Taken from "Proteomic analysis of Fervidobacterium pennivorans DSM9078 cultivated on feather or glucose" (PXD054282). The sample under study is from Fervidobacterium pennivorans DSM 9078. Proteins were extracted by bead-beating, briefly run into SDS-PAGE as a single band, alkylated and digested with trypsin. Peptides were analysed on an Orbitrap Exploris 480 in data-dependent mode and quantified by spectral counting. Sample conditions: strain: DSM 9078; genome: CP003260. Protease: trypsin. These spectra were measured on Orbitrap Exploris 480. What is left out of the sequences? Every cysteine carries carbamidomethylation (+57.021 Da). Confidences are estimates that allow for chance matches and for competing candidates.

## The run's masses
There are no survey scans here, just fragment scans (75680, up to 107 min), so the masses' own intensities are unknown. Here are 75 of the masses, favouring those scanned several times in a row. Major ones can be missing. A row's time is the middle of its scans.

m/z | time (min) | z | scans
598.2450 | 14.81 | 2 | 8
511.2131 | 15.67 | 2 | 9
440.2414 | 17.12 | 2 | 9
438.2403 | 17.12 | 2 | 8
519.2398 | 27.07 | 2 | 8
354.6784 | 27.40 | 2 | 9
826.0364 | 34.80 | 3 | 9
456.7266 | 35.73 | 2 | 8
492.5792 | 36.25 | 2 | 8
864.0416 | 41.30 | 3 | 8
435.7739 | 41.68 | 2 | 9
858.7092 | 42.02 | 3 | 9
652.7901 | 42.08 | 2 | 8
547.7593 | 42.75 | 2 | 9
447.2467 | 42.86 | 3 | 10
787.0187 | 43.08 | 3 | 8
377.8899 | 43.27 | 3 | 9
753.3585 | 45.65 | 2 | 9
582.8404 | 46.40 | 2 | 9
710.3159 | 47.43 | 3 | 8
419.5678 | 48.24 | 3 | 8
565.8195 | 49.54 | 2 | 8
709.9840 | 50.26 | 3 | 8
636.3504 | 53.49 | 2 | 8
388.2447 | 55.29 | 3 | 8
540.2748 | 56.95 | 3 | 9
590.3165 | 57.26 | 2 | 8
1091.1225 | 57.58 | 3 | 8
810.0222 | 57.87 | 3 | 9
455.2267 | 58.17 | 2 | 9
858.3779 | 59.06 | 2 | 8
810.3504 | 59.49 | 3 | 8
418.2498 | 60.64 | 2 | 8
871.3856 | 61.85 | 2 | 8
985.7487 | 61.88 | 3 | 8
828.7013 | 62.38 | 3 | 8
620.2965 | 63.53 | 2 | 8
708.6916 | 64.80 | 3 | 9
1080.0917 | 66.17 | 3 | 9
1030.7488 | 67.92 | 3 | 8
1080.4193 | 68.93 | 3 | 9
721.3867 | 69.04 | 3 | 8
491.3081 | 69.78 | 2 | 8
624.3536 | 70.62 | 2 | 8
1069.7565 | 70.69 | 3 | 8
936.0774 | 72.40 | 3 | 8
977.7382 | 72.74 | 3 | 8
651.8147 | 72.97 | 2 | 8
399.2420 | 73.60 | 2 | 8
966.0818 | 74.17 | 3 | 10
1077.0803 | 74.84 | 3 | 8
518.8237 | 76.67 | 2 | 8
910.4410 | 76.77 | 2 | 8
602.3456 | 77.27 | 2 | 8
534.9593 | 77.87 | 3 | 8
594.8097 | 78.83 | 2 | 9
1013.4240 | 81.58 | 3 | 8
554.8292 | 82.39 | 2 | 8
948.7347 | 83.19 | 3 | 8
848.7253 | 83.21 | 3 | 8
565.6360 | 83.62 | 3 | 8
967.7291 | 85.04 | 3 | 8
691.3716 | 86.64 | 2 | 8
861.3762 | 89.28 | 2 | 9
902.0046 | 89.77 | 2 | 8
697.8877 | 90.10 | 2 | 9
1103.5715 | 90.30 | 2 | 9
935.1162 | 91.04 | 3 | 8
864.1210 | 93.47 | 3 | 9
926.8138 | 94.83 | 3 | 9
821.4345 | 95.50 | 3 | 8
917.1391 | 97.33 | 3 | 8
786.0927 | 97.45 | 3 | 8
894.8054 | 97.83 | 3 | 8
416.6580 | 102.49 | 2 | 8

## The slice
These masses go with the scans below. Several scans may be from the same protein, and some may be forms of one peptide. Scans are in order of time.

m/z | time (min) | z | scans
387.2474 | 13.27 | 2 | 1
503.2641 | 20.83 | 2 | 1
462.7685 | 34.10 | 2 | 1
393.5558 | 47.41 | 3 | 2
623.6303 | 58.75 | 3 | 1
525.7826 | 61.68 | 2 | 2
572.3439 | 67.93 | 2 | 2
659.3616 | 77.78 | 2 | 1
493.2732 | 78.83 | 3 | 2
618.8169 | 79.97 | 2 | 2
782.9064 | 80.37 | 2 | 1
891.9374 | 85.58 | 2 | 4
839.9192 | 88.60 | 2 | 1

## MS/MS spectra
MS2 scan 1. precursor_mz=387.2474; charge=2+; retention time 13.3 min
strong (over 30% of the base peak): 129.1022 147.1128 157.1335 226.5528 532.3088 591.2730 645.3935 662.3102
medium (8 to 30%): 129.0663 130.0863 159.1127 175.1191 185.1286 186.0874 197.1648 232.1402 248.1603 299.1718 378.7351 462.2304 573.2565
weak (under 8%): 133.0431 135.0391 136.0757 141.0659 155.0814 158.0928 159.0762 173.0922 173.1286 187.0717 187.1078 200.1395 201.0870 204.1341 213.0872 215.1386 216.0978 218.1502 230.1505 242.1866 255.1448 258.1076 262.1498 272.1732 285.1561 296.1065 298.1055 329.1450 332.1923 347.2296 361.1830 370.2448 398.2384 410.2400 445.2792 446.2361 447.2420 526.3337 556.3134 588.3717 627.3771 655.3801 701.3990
Best hit: KLGQVTK (near certain)
Protein: CDP-diacylglycerol--glycerol-3-phosphate 3-phosphatidyltransferase (Ferpe_1651, H9UDW6)
Interpreted peaks: 129.1022 (y1-H2O); 130.0863 (y1-NH3); 147.1128 (y1); 230.1505 (y2-H2O); 242.1866 (b2); 248.1603 (y2); 285.1561 (int GQV); 299.1718 (int LGQ); 347.2296 (y3); 378.7351 (precursor-NH3++); 398.2384 (int LGQV); 410.2400 (b4-NH3); 526.3337 (b5); 532.3088 (y5); 627.3771 (b6); 645.3935 (y6)

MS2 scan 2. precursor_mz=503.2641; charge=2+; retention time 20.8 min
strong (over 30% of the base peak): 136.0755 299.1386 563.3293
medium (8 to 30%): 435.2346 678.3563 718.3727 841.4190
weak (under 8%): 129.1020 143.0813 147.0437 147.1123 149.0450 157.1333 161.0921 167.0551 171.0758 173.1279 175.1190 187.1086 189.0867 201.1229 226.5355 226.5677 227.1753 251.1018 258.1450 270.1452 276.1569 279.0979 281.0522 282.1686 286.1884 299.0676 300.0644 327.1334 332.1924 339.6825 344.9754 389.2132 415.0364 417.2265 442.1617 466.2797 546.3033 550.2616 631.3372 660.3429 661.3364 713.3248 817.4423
Best hit: STVSEIGGGAK (very likely)
Protein: Acetyl/propionyl-CoA carboxylase, alpha subunit (Ferpe_1624, H9UDU0)
Interpreted peaks: 129.1020 (y1-H2O); 147.1123 (y1); 161.0921 (a2); 171.0758 (b2-H2O); 189.0867 (b2); 201.1229 (y2-NH3); 258.1450 (y3-NH3); 270.1452 (b3-H2O); 332.1924 (y4); 389.2132 (y5); 631.3372 (y7); 718.3727 (y8); 817.4423 (y9)

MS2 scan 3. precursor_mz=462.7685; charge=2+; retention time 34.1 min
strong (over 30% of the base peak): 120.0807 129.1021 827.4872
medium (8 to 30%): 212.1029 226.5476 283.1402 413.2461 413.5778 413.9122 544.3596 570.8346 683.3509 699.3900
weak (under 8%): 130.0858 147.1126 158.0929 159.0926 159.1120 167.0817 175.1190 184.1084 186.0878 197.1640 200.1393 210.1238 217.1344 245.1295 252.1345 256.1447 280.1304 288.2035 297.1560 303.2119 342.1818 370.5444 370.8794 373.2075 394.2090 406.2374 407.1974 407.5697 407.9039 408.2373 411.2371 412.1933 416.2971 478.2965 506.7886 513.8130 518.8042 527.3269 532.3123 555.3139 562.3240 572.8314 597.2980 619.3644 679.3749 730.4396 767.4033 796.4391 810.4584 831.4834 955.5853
Best hit: none found
A peptide near this m/z would explain some peaks: FPNAKPWQIRK, 3+, precursor 462.27. Ions: 147.1126 (y1); 245.1295 (b2); 303.2119 (y2); 416.2971 (y3); 544.3596 (y4); 730.4396 (y5); 827.4872 (y6); 955.5853 (y7)

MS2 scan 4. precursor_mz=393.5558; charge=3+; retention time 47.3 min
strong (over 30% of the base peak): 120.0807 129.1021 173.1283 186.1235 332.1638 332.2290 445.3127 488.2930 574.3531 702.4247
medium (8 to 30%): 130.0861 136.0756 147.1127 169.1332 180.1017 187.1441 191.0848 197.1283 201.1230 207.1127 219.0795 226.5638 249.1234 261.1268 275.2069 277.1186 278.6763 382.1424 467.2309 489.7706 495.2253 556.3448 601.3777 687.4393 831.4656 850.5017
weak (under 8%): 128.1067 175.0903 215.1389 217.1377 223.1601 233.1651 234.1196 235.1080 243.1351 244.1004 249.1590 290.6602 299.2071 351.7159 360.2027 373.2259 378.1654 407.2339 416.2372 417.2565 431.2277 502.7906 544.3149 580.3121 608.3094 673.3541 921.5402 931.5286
Best hit: SLFETIANRK (near certain)
Protein: SagB-type dehydrogenase domain protein (Ferpe_1310, H9UCZ4)
Interpreted peaks: 120.0807 (F immonium); 129.1021 (y1-H2O); 130.0861 (y1-NH3); 147.1127 (y1); 173.1283 (a2); 201.1230 (b2); 351.7159 (y6++); 378.1654 (int FET); 407.2339 (y7-H2O++); 416.2372 (y7++); 417.2565 (y3); 488.2930 (y4); 489.7706 (y8++); 601.3777 (y5); 673.3541 (b6-H2O); 702.4247 (y6); 831.4656 (y7)

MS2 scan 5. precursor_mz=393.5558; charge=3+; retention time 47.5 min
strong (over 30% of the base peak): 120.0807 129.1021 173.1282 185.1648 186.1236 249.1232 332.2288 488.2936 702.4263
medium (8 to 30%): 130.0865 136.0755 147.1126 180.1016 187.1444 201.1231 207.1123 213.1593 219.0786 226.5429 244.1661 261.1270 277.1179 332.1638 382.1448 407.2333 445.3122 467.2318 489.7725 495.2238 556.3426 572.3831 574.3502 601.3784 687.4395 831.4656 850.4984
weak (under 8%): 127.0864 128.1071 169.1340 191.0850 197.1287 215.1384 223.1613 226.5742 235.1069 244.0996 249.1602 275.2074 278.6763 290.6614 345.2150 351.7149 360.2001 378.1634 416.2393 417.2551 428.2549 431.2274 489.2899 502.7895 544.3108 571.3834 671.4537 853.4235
Same precursor as scan 4 and at about the same time. Recurring here: scan 4's y3, y4, y5, y6, y6++, y7, y7++ and y8++.
Best hit: SLFETIANRK (near certain)
Protein: SagB-type dehydrogenase domain protein (Ferpe_1310, H9UCZ4)
Interpreted peaks: 120.0807 (F immonium); 129.1021 (y1-H2O); 130.0865 (y1-NH3); 147.1126 (y1); 173.1282 (a2); 201.1231 (b2); 351.7149 (y6++); 378.1634 (int FET); 407.2333 (y7-H2O++); 416.2393 (y7++); 417.2551 (y3); 488.2936 (y4); 489.7725 (y8++); 601.3784 (y5); 702.4263 (y6); 831.4656 (y7)

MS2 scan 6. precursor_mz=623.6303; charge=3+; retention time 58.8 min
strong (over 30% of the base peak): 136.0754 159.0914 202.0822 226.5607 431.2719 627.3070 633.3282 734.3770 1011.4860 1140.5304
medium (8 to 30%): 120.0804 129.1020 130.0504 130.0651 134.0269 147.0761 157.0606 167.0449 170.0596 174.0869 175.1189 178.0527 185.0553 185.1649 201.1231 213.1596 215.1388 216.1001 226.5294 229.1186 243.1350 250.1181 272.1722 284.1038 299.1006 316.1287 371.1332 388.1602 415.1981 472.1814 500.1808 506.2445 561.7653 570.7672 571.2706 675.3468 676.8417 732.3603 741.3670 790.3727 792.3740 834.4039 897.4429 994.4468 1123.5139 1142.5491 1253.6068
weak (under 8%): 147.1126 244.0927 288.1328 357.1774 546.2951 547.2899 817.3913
Best hit: SNWEVLENYTSDQRK (near certain)
Protein: SagB-type dehydrogenase domain protein (Ferpe_1310, H9UCZ4)
Interpreted peaks: 129.1020 (y1-H2O); 136.0754 (Y immonium); 147.1126 (y1); 159.0914 (W immonium); 174.0869 (a2); 185.0553 (b2-NH3); 185.1649 (int VL-CO); 201.1231 (int EV-CO); 202.0822 (b2); 213.1596 (int VL); 215.1388 (int LE-CO); 229.1186 (int EV); 243.1350 (int LE); 244.0927 (int EN); 288.1328 (int WE-CO); 316.1287 (int WE); 357.1774 (int LEN); 371.1332 (b3-NH3); 388.1602 (b3); 415.1981 (int WEV); 431.2719 (y3); 500.1808 (b4-NH3); 506.2445 (y8++); 546.2951 (y4); 561.7653 (y9-H2O++); 570.7672 (y9++); 571.2706 (y9++ iso1); 627.3070 (y10++); 633.3282 (y5); 676.8417 (y11++); 732.3603 (y12-H2O++); 734.3770 (y6); 741.3670 (y12++); 834.4039 (y13++); 897.4429 (y7); 994.4468 (y8-NH3); 1011.4860 (y8); 1123.5139 (y9-NH3); 1140.5304 (y9); 1253.6068 (y10)

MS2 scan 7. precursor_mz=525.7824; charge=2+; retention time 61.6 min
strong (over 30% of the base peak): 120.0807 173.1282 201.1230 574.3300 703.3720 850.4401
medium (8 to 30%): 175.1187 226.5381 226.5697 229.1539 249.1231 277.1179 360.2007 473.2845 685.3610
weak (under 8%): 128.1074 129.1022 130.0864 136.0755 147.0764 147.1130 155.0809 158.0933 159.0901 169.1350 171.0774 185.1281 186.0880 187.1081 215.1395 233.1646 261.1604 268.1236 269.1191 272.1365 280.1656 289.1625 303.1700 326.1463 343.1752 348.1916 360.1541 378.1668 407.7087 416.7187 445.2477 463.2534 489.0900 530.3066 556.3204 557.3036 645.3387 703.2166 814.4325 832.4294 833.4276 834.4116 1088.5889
Against scan 4, the neutral mass is about 128.10 Da lighter. The peaks in common include that scan's b2. Moved by the same mass: that scan's y3 to 289.1625 (y2 here), y4 to 360.2007 (y3 here), y5 to 473.2845 (y4 here), y6 to 574.3300 (y5 here), y7 to 703.3720 (y6 here).
Best hit: SLFETIANR (near certain)
Protein: SagB-type dehydrogenase domain protein (Ferpe_1310, H9UCZ4)
Interpreted peaks: 120.0807 (F immonium); 158.0933 (y1-NH3); 173.1282 (a2); 175.1187 (y1); 185.1281 (int IA); 186.0880 (int AN); 201.1230 (b2); 215.1395 (int TI); 233.1646 (int LF-CO); 249.1231 (int FE-CO); 261.1604 (int LF); 272.1365 (y2-NH3); 277.1179 (int FE); 289.1625 (y2); 343.1752 (y3-NH3); 348.1916 (b3); 360.1541 (int FET-H2O); 360.2007 (y3); 378.1668 (int FET); 416.7187 (y7-H2O++); 473.2845 (y4); 556.3204 (y5-H2O); 557.3036 (y5-NH3); 574.3300 (y5); 685.3610 (y6-H2O); 703.3720 (y6); 832.4294 (y7-H2O); 833.4276 (y7-H2O iso1); 850.4401 (y7)

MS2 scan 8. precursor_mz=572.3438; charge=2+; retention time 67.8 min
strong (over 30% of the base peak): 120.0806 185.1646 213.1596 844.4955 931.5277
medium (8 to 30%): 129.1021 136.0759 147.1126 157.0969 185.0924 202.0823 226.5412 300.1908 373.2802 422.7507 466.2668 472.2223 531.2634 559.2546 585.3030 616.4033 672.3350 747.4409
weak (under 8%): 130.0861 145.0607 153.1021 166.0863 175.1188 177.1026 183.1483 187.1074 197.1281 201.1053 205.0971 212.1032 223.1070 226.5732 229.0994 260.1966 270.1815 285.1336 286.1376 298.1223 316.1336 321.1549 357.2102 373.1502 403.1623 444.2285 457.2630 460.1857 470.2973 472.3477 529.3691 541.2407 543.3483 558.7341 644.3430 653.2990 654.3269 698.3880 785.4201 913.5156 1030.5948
Best hit: IVSPMSGVILK (near certain)
Protein: Acetyl/propionyl-CoA carboxylase, alpha subunit (Ferpe_1624, H9UDU0)
Interpreted peaks: 129.1021 (y1-H2O); 130.0861 (y1-NH3); 145.0607 (int SG); 147.1126 (y1); 157.0969 (int GV); 185.0924 (int SP); 185.1646 (a2); 187.1074 (int VS); 201.1053 (int PM-CO); 213.1596 (b2); 229.0994 (int PM); 260.1966 (y2); 270.1815 (int GVI); 298.1223 (int SPM-H2O); 300.1908 (b3); 316.1336 (int SPM); 357.2102 (int SGVI); 373.1502 (int PMSG); 373.2802 (y3); 403.1623 (int SPMS); 422.7507 (y8++); 457.2630 (y9-H2O++); 466.2668 (y9++); 472.2223 (int PMSGV); 472.3477 (y4); 529.3691 (y5); 585.3030 (int PMSGVI); 616.4033 (y6); 644.3430 (a7); 654.3269 (b7-H2O); 672.3350 (b7); 747.4409 (y7); 844.4955 (y8); 913.5156 (y9-H2O); 931.5277 (y9); 1030.5948 (y10)

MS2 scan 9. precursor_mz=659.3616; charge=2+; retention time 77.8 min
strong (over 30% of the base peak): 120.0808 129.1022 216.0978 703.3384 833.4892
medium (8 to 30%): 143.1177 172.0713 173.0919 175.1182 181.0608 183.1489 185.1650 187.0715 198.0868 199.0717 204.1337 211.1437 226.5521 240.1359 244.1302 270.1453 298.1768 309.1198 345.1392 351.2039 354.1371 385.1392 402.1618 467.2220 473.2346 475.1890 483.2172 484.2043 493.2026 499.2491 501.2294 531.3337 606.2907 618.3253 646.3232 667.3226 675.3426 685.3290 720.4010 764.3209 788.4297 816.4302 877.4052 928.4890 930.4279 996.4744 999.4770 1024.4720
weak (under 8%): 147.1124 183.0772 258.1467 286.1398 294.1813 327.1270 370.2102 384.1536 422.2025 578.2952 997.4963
Best hit: EAGNIIAANIFGK (very likely)
Protein: CDP-diacylglycerol--glycerol-3-phosphate 3-phosphatidyltransferase (Ferpe_1651, H9UDW6)
Interpreted peaks: 120.0808 (F immonium); 129.1022 (y1-H2O); 147.1124 (y1); 173.0919 (a2); 183.0772 (b2-H2O); 204.1337 (y2); 351.2039 (y3); 354.1371 (b4-H2O); 370.2102 (int IAAN); 467.2220 (b5-H2O); 720.4010 (y7); 833.4892 (y8)

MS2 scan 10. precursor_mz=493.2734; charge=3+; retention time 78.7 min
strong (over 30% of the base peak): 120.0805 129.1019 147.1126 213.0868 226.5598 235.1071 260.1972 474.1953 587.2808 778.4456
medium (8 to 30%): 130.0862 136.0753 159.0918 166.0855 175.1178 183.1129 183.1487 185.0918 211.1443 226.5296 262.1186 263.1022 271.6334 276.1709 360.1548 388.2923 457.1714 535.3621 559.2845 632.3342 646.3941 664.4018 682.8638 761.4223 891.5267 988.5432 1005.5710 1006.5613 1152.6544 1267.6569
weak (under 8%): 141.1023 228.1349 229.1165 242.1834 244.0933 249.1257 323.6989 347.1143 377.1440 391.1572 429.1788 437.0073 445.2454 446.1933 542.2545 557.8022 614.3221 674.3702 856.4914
Best hit: LPDFNINEFKIK (near certain)
Protein: SagB-type dehydrogenase domain protein (Ferpe_1310, H9UCZ4)
Interpreted peaks: 120.0805 (F immonium); 129.1019 (y1-H2O); 130.0862 (y1-NH3); 147.1126 (y1); 183.1487 (a2); 185.0918 (int PD-CO); 211.1443 (b2); 213.0868 (int PD); 228.1349 (int NI); 235.1071 (int DF-CO); 244.0933 (int NE); 260.1972 (y2); 262.1186 (int FN); 263.1022 (int DF); 276.1709 (int FK); 323.6989 (y5-H2O++); 360.1548 (int PDF); 377.1440 (int DFN); 388.2923 (y3); 474.1953 (int PDFN); 535.3621 (y4); 559.2845 (a5); 587.2808 (b5); 646.3941 (y5-H2O); 664.4018 (y5); 682.8638 (y11++); 761.4223 (y6-NH3); 778.4456 (y6); 891.5267 (y7); 988.5432 (y8-NH3); 1005.5710 (y8); 1267.6569 (y10)

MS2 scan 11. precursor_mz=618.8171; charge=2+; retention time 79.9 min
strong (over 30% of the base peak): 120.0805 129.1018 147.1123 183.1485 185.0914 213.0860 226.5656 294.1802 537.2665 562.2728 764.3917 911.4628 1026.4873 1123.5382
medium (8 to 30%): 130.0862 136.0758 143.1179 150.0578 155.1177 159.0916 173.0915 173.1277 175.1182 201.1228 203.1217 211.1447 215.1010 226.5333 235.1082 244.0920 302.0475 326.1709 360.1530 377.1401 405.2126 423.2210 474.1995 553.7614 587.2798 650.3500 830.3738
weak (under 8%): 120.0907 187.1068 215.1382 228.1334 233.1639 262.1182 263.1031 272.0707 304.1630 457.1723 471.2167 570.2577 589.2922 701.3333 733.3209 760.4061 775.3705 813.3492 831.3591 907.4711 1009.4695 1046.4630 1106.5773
Compared with scan 10, the neutral mass is about 241.18 Da lighter. Recurring here: that scan's b2, b5 and y1. Moved by the same mass: scan 10's y4 to 294.1802 (y2 here), y5 to 423.2210 (y3 here), y6 to 537.2665 (y4 here), y7 to 650.3500 (y5 here), y8 to 764.3917 (y6 here).
Best hit: LPDFNINEFK (near certain)
Protein: SagB-type dehydrogenase domain protein (Ferpe_1310, H9UCZ4)
Interpreted peaks: 120.0805 (F immonium); 129.1018 (y1-H2O); 130.0862 (y1-NH3); 147.1123 (y1); 183.1485 (a2); 185.0914 (int PD-CO); 211.1447 (b2); 213.0860 (int PD); 228.1334 (int NI); 235.1082 (int DF-CO); 244.0920 (int NE); 262.1182 (int FN); 263.1031 (int DF); 294.1802 (y2); 326.1709 (b3); 360.1530 (int PDF); 405.2126 (y3-H2O); 423.2210 (y3); 471.2167 (int NINE); 474.1995 (int PDFN); 537.2665 (y4); 553.7614 (y9-NH3++); 562.2728 (y9++); 570.2577 (b5-NH3); 587.2798 (b5); 650.3500 (y5); 764.3917 (y6); 911.4628 (y7); 1009.4695 (y8-NH3); 1026.4873 (y8); 1123.5382 (y9)

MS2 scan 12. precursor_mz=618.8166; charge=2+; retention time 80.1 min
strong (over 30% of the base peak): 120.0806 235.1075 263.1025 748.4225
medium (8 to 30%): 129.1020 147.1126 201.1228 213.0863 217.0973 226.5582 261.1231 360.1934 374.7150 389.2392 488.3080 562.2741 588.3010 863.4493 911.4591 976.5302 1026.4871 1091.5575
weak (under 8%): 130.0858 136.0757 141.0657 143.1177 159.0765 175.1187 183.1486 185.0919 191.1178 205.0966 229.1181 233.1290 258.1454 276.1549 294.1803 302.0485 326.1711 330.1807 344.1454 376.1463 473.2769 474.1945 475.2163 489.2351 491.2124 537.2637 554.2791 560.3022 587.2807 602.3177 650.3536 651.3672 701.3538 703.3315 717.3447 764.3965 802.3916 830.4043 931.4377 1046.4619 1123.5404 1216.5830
The same precursor as scan 11 and at about the same time. Recurring here: scan 11's y2, y4, y5, y6, y7, y8, y9 and y9++.
Best hit: LPDFNINEFK (near certain)
Protein: SagB-type dehydrogenase domain protein (Ferpe_1310, H9UCZ4)
Interpreted peaks: 120.0806 (F immonium); 129.1020 (y1-H2O); 130.0858 (y1-NH3); 147.1126 (y1); 183.1486 (a2); 294.1803 (y2); 326.1711 (b3); 474.1945 (int PDFN); 537.2637 (y4); 562.2741 (y9++); 587.2807 (b5); 650.3536 (y5); 764.3965 (y6); 911.4591 (y7); 1026.4871 (y8); 1123.5404 (y9)

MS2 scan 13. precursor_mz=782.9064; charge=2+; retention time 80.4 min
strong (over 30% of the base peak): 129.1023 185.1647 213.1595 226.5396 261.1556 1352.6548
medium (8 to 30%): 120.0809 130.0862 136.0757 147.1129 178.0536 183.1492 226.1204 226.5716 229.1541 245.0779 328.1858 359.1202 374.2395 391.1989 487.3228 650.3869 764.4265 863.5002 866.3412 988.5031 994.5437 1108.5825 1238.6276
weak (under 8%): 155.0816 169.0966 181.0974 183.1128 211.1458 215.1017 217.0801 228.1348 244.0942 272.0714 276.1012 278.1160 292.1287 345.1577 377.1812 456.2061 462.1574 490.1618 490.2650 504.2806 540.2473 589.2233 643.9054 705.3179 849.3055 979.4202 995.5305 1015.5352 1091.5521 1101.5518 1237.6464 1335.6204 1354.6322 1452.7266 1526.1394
Best hit: no reliable match

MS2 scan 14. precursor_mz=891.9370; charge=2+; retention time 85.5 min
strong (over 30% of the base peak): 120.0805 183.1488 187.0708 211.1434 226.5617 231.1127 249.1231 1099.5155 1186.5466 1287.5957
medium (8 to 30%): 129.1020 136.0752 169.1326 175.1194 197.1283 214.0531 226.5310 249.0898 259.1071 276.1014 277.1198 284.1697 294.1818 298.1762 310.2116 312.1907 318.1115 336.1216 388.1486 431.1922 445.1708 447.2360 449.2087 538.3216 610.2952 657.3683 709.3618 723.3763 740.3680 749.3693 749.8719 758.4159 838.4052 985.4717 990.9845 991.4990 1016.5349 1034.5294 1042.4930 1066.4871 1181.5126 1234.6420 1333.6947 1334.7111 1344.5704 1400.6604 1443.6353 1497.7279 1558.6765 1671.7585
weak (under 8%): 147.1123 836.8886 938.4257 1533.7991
Best hit: no peptide assigned
A peptide near this m/z would explain some peaks: EFEGMTPVLIDVYDQNDNRYEK, 3+, precursor 892.41. Ions: 147.1123 (y1); 277.1198 (b2); 709.3618 (y5); 1066.4871 (y8); 1181.5126 (y9); 1558.6765 (y12); 1671.7585 (y13)

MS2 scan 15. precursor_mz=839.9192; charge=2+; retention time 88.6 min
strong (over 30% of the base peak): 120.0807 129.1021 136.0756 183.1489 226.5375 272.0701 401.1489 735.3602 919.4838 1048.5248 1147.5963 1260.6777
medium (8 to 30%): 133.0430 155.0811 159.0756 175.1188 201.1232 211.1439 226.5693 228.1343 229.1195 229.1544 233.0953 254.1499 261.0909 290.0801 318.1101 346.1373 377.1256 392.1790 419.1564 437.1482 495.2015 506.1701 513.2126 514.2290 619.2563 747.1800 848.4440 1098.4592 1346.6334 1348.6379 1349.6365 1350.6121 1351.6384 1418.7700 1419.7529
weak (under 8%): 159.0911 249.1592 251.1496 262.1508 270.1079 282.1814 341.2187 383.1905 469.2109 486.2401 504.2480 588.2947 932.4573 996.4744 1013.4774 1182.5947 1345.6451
Best hit: MEGTIVEALPNAMFR (near certain)
Protein: Translation initiation factor IF-1 (infA, A0A7C4RXX8)
Interpreted peaks: 120.0807 (F immonium); 159.0756 (int GT); 175.1188 (y1); 183.1489 (int LP-CO); 201.1232 (int VE-CO); 211.1439 (int LP); 229.1195 (int VE); 233.0953 (a2); 261.0909 (b2); 282.1814 (int ALP); 318.1101 (b3); 401.1489 (b4-H2O); 419.1564 (b4); 514.2290 (b5-H2O); 735.3602 (y6); 848.4440 (y7); 919.4838 (y8); 1048.5248 (y9); 1147.5963 (y10); 1260.6777 (y11)

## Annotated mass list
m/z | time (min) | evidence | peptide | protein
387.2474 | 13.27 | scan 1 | KLGQVTK | CDP-diacylglycerol--glycerol-3-phosphate 3-phosphatidyltransferase (H9UDW6)
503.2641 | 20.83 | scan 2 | STVSEIGGGAK | Acetyl/propionyl-CoA carboxylase, alpha subunit (H9UDU0)
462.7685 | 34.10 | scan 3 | unlabelled | -
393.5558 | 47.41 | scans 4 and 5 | SLFETIANRK | SagB-type dehydrogenase domain protein (H9UCZ4)
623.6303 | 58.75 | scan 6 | SNWEVLENYTSDQRK | SagB-type dehydrogenase domain protein (H9UCZ4)
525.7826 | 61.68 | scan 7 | SLFETIANR | SagB-type dehydrogenase domain protein (H9UCZ4)
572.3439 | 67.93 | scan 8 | IVSPMSGVILK | Acetyl/propionyl-CoA carboxylase, alpha subunit (H9UDU0)
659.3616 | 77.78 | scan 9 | EAGNIIAANIFGK | CDP-diacylglycerol--glycerol-3-phosphate 3-phosphatidyltransferase (H9UDW6)
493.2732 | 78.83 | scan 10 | LPDFNINEFKIK | SagB-type dehydrogenase domain protein (H9UCZ4)
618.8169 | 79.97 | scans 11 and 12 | LPDFNINEFK | SagB-type dehydrogenase domain protein (H9UCZ4)
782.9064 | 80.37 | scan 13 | unlabelled | -
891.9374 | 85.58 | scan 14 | unlabelled | -
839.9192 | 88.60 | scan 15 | MEGTIVEALPNAMFR | infA

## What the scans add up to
- Scans 1 and 9: 2 peptides of CDP-diacylglycerol--glycerol-3-phosphate 3-phosphatidyltransferase (Ferpe_1651, H9UDW6). These scans cover residues 60-66 and 117-129 of its 188 residues.
- Scans 2 and 8: 2 peptides of Acetyl/propionyl-CoA carboxylase, alpha subunit (Ferpe_1624, H9UDU0). These scans cover residues 66-87 of its 143 residues.
- Scans 4, 5, 6, 7, 10, 11 and 12: 5 peptides of SagB-type dehydrogenase domain protein (Ferpe_1310, H9UCZ4). These scans cover residues 24-38 and 58-79 of its 260 residues.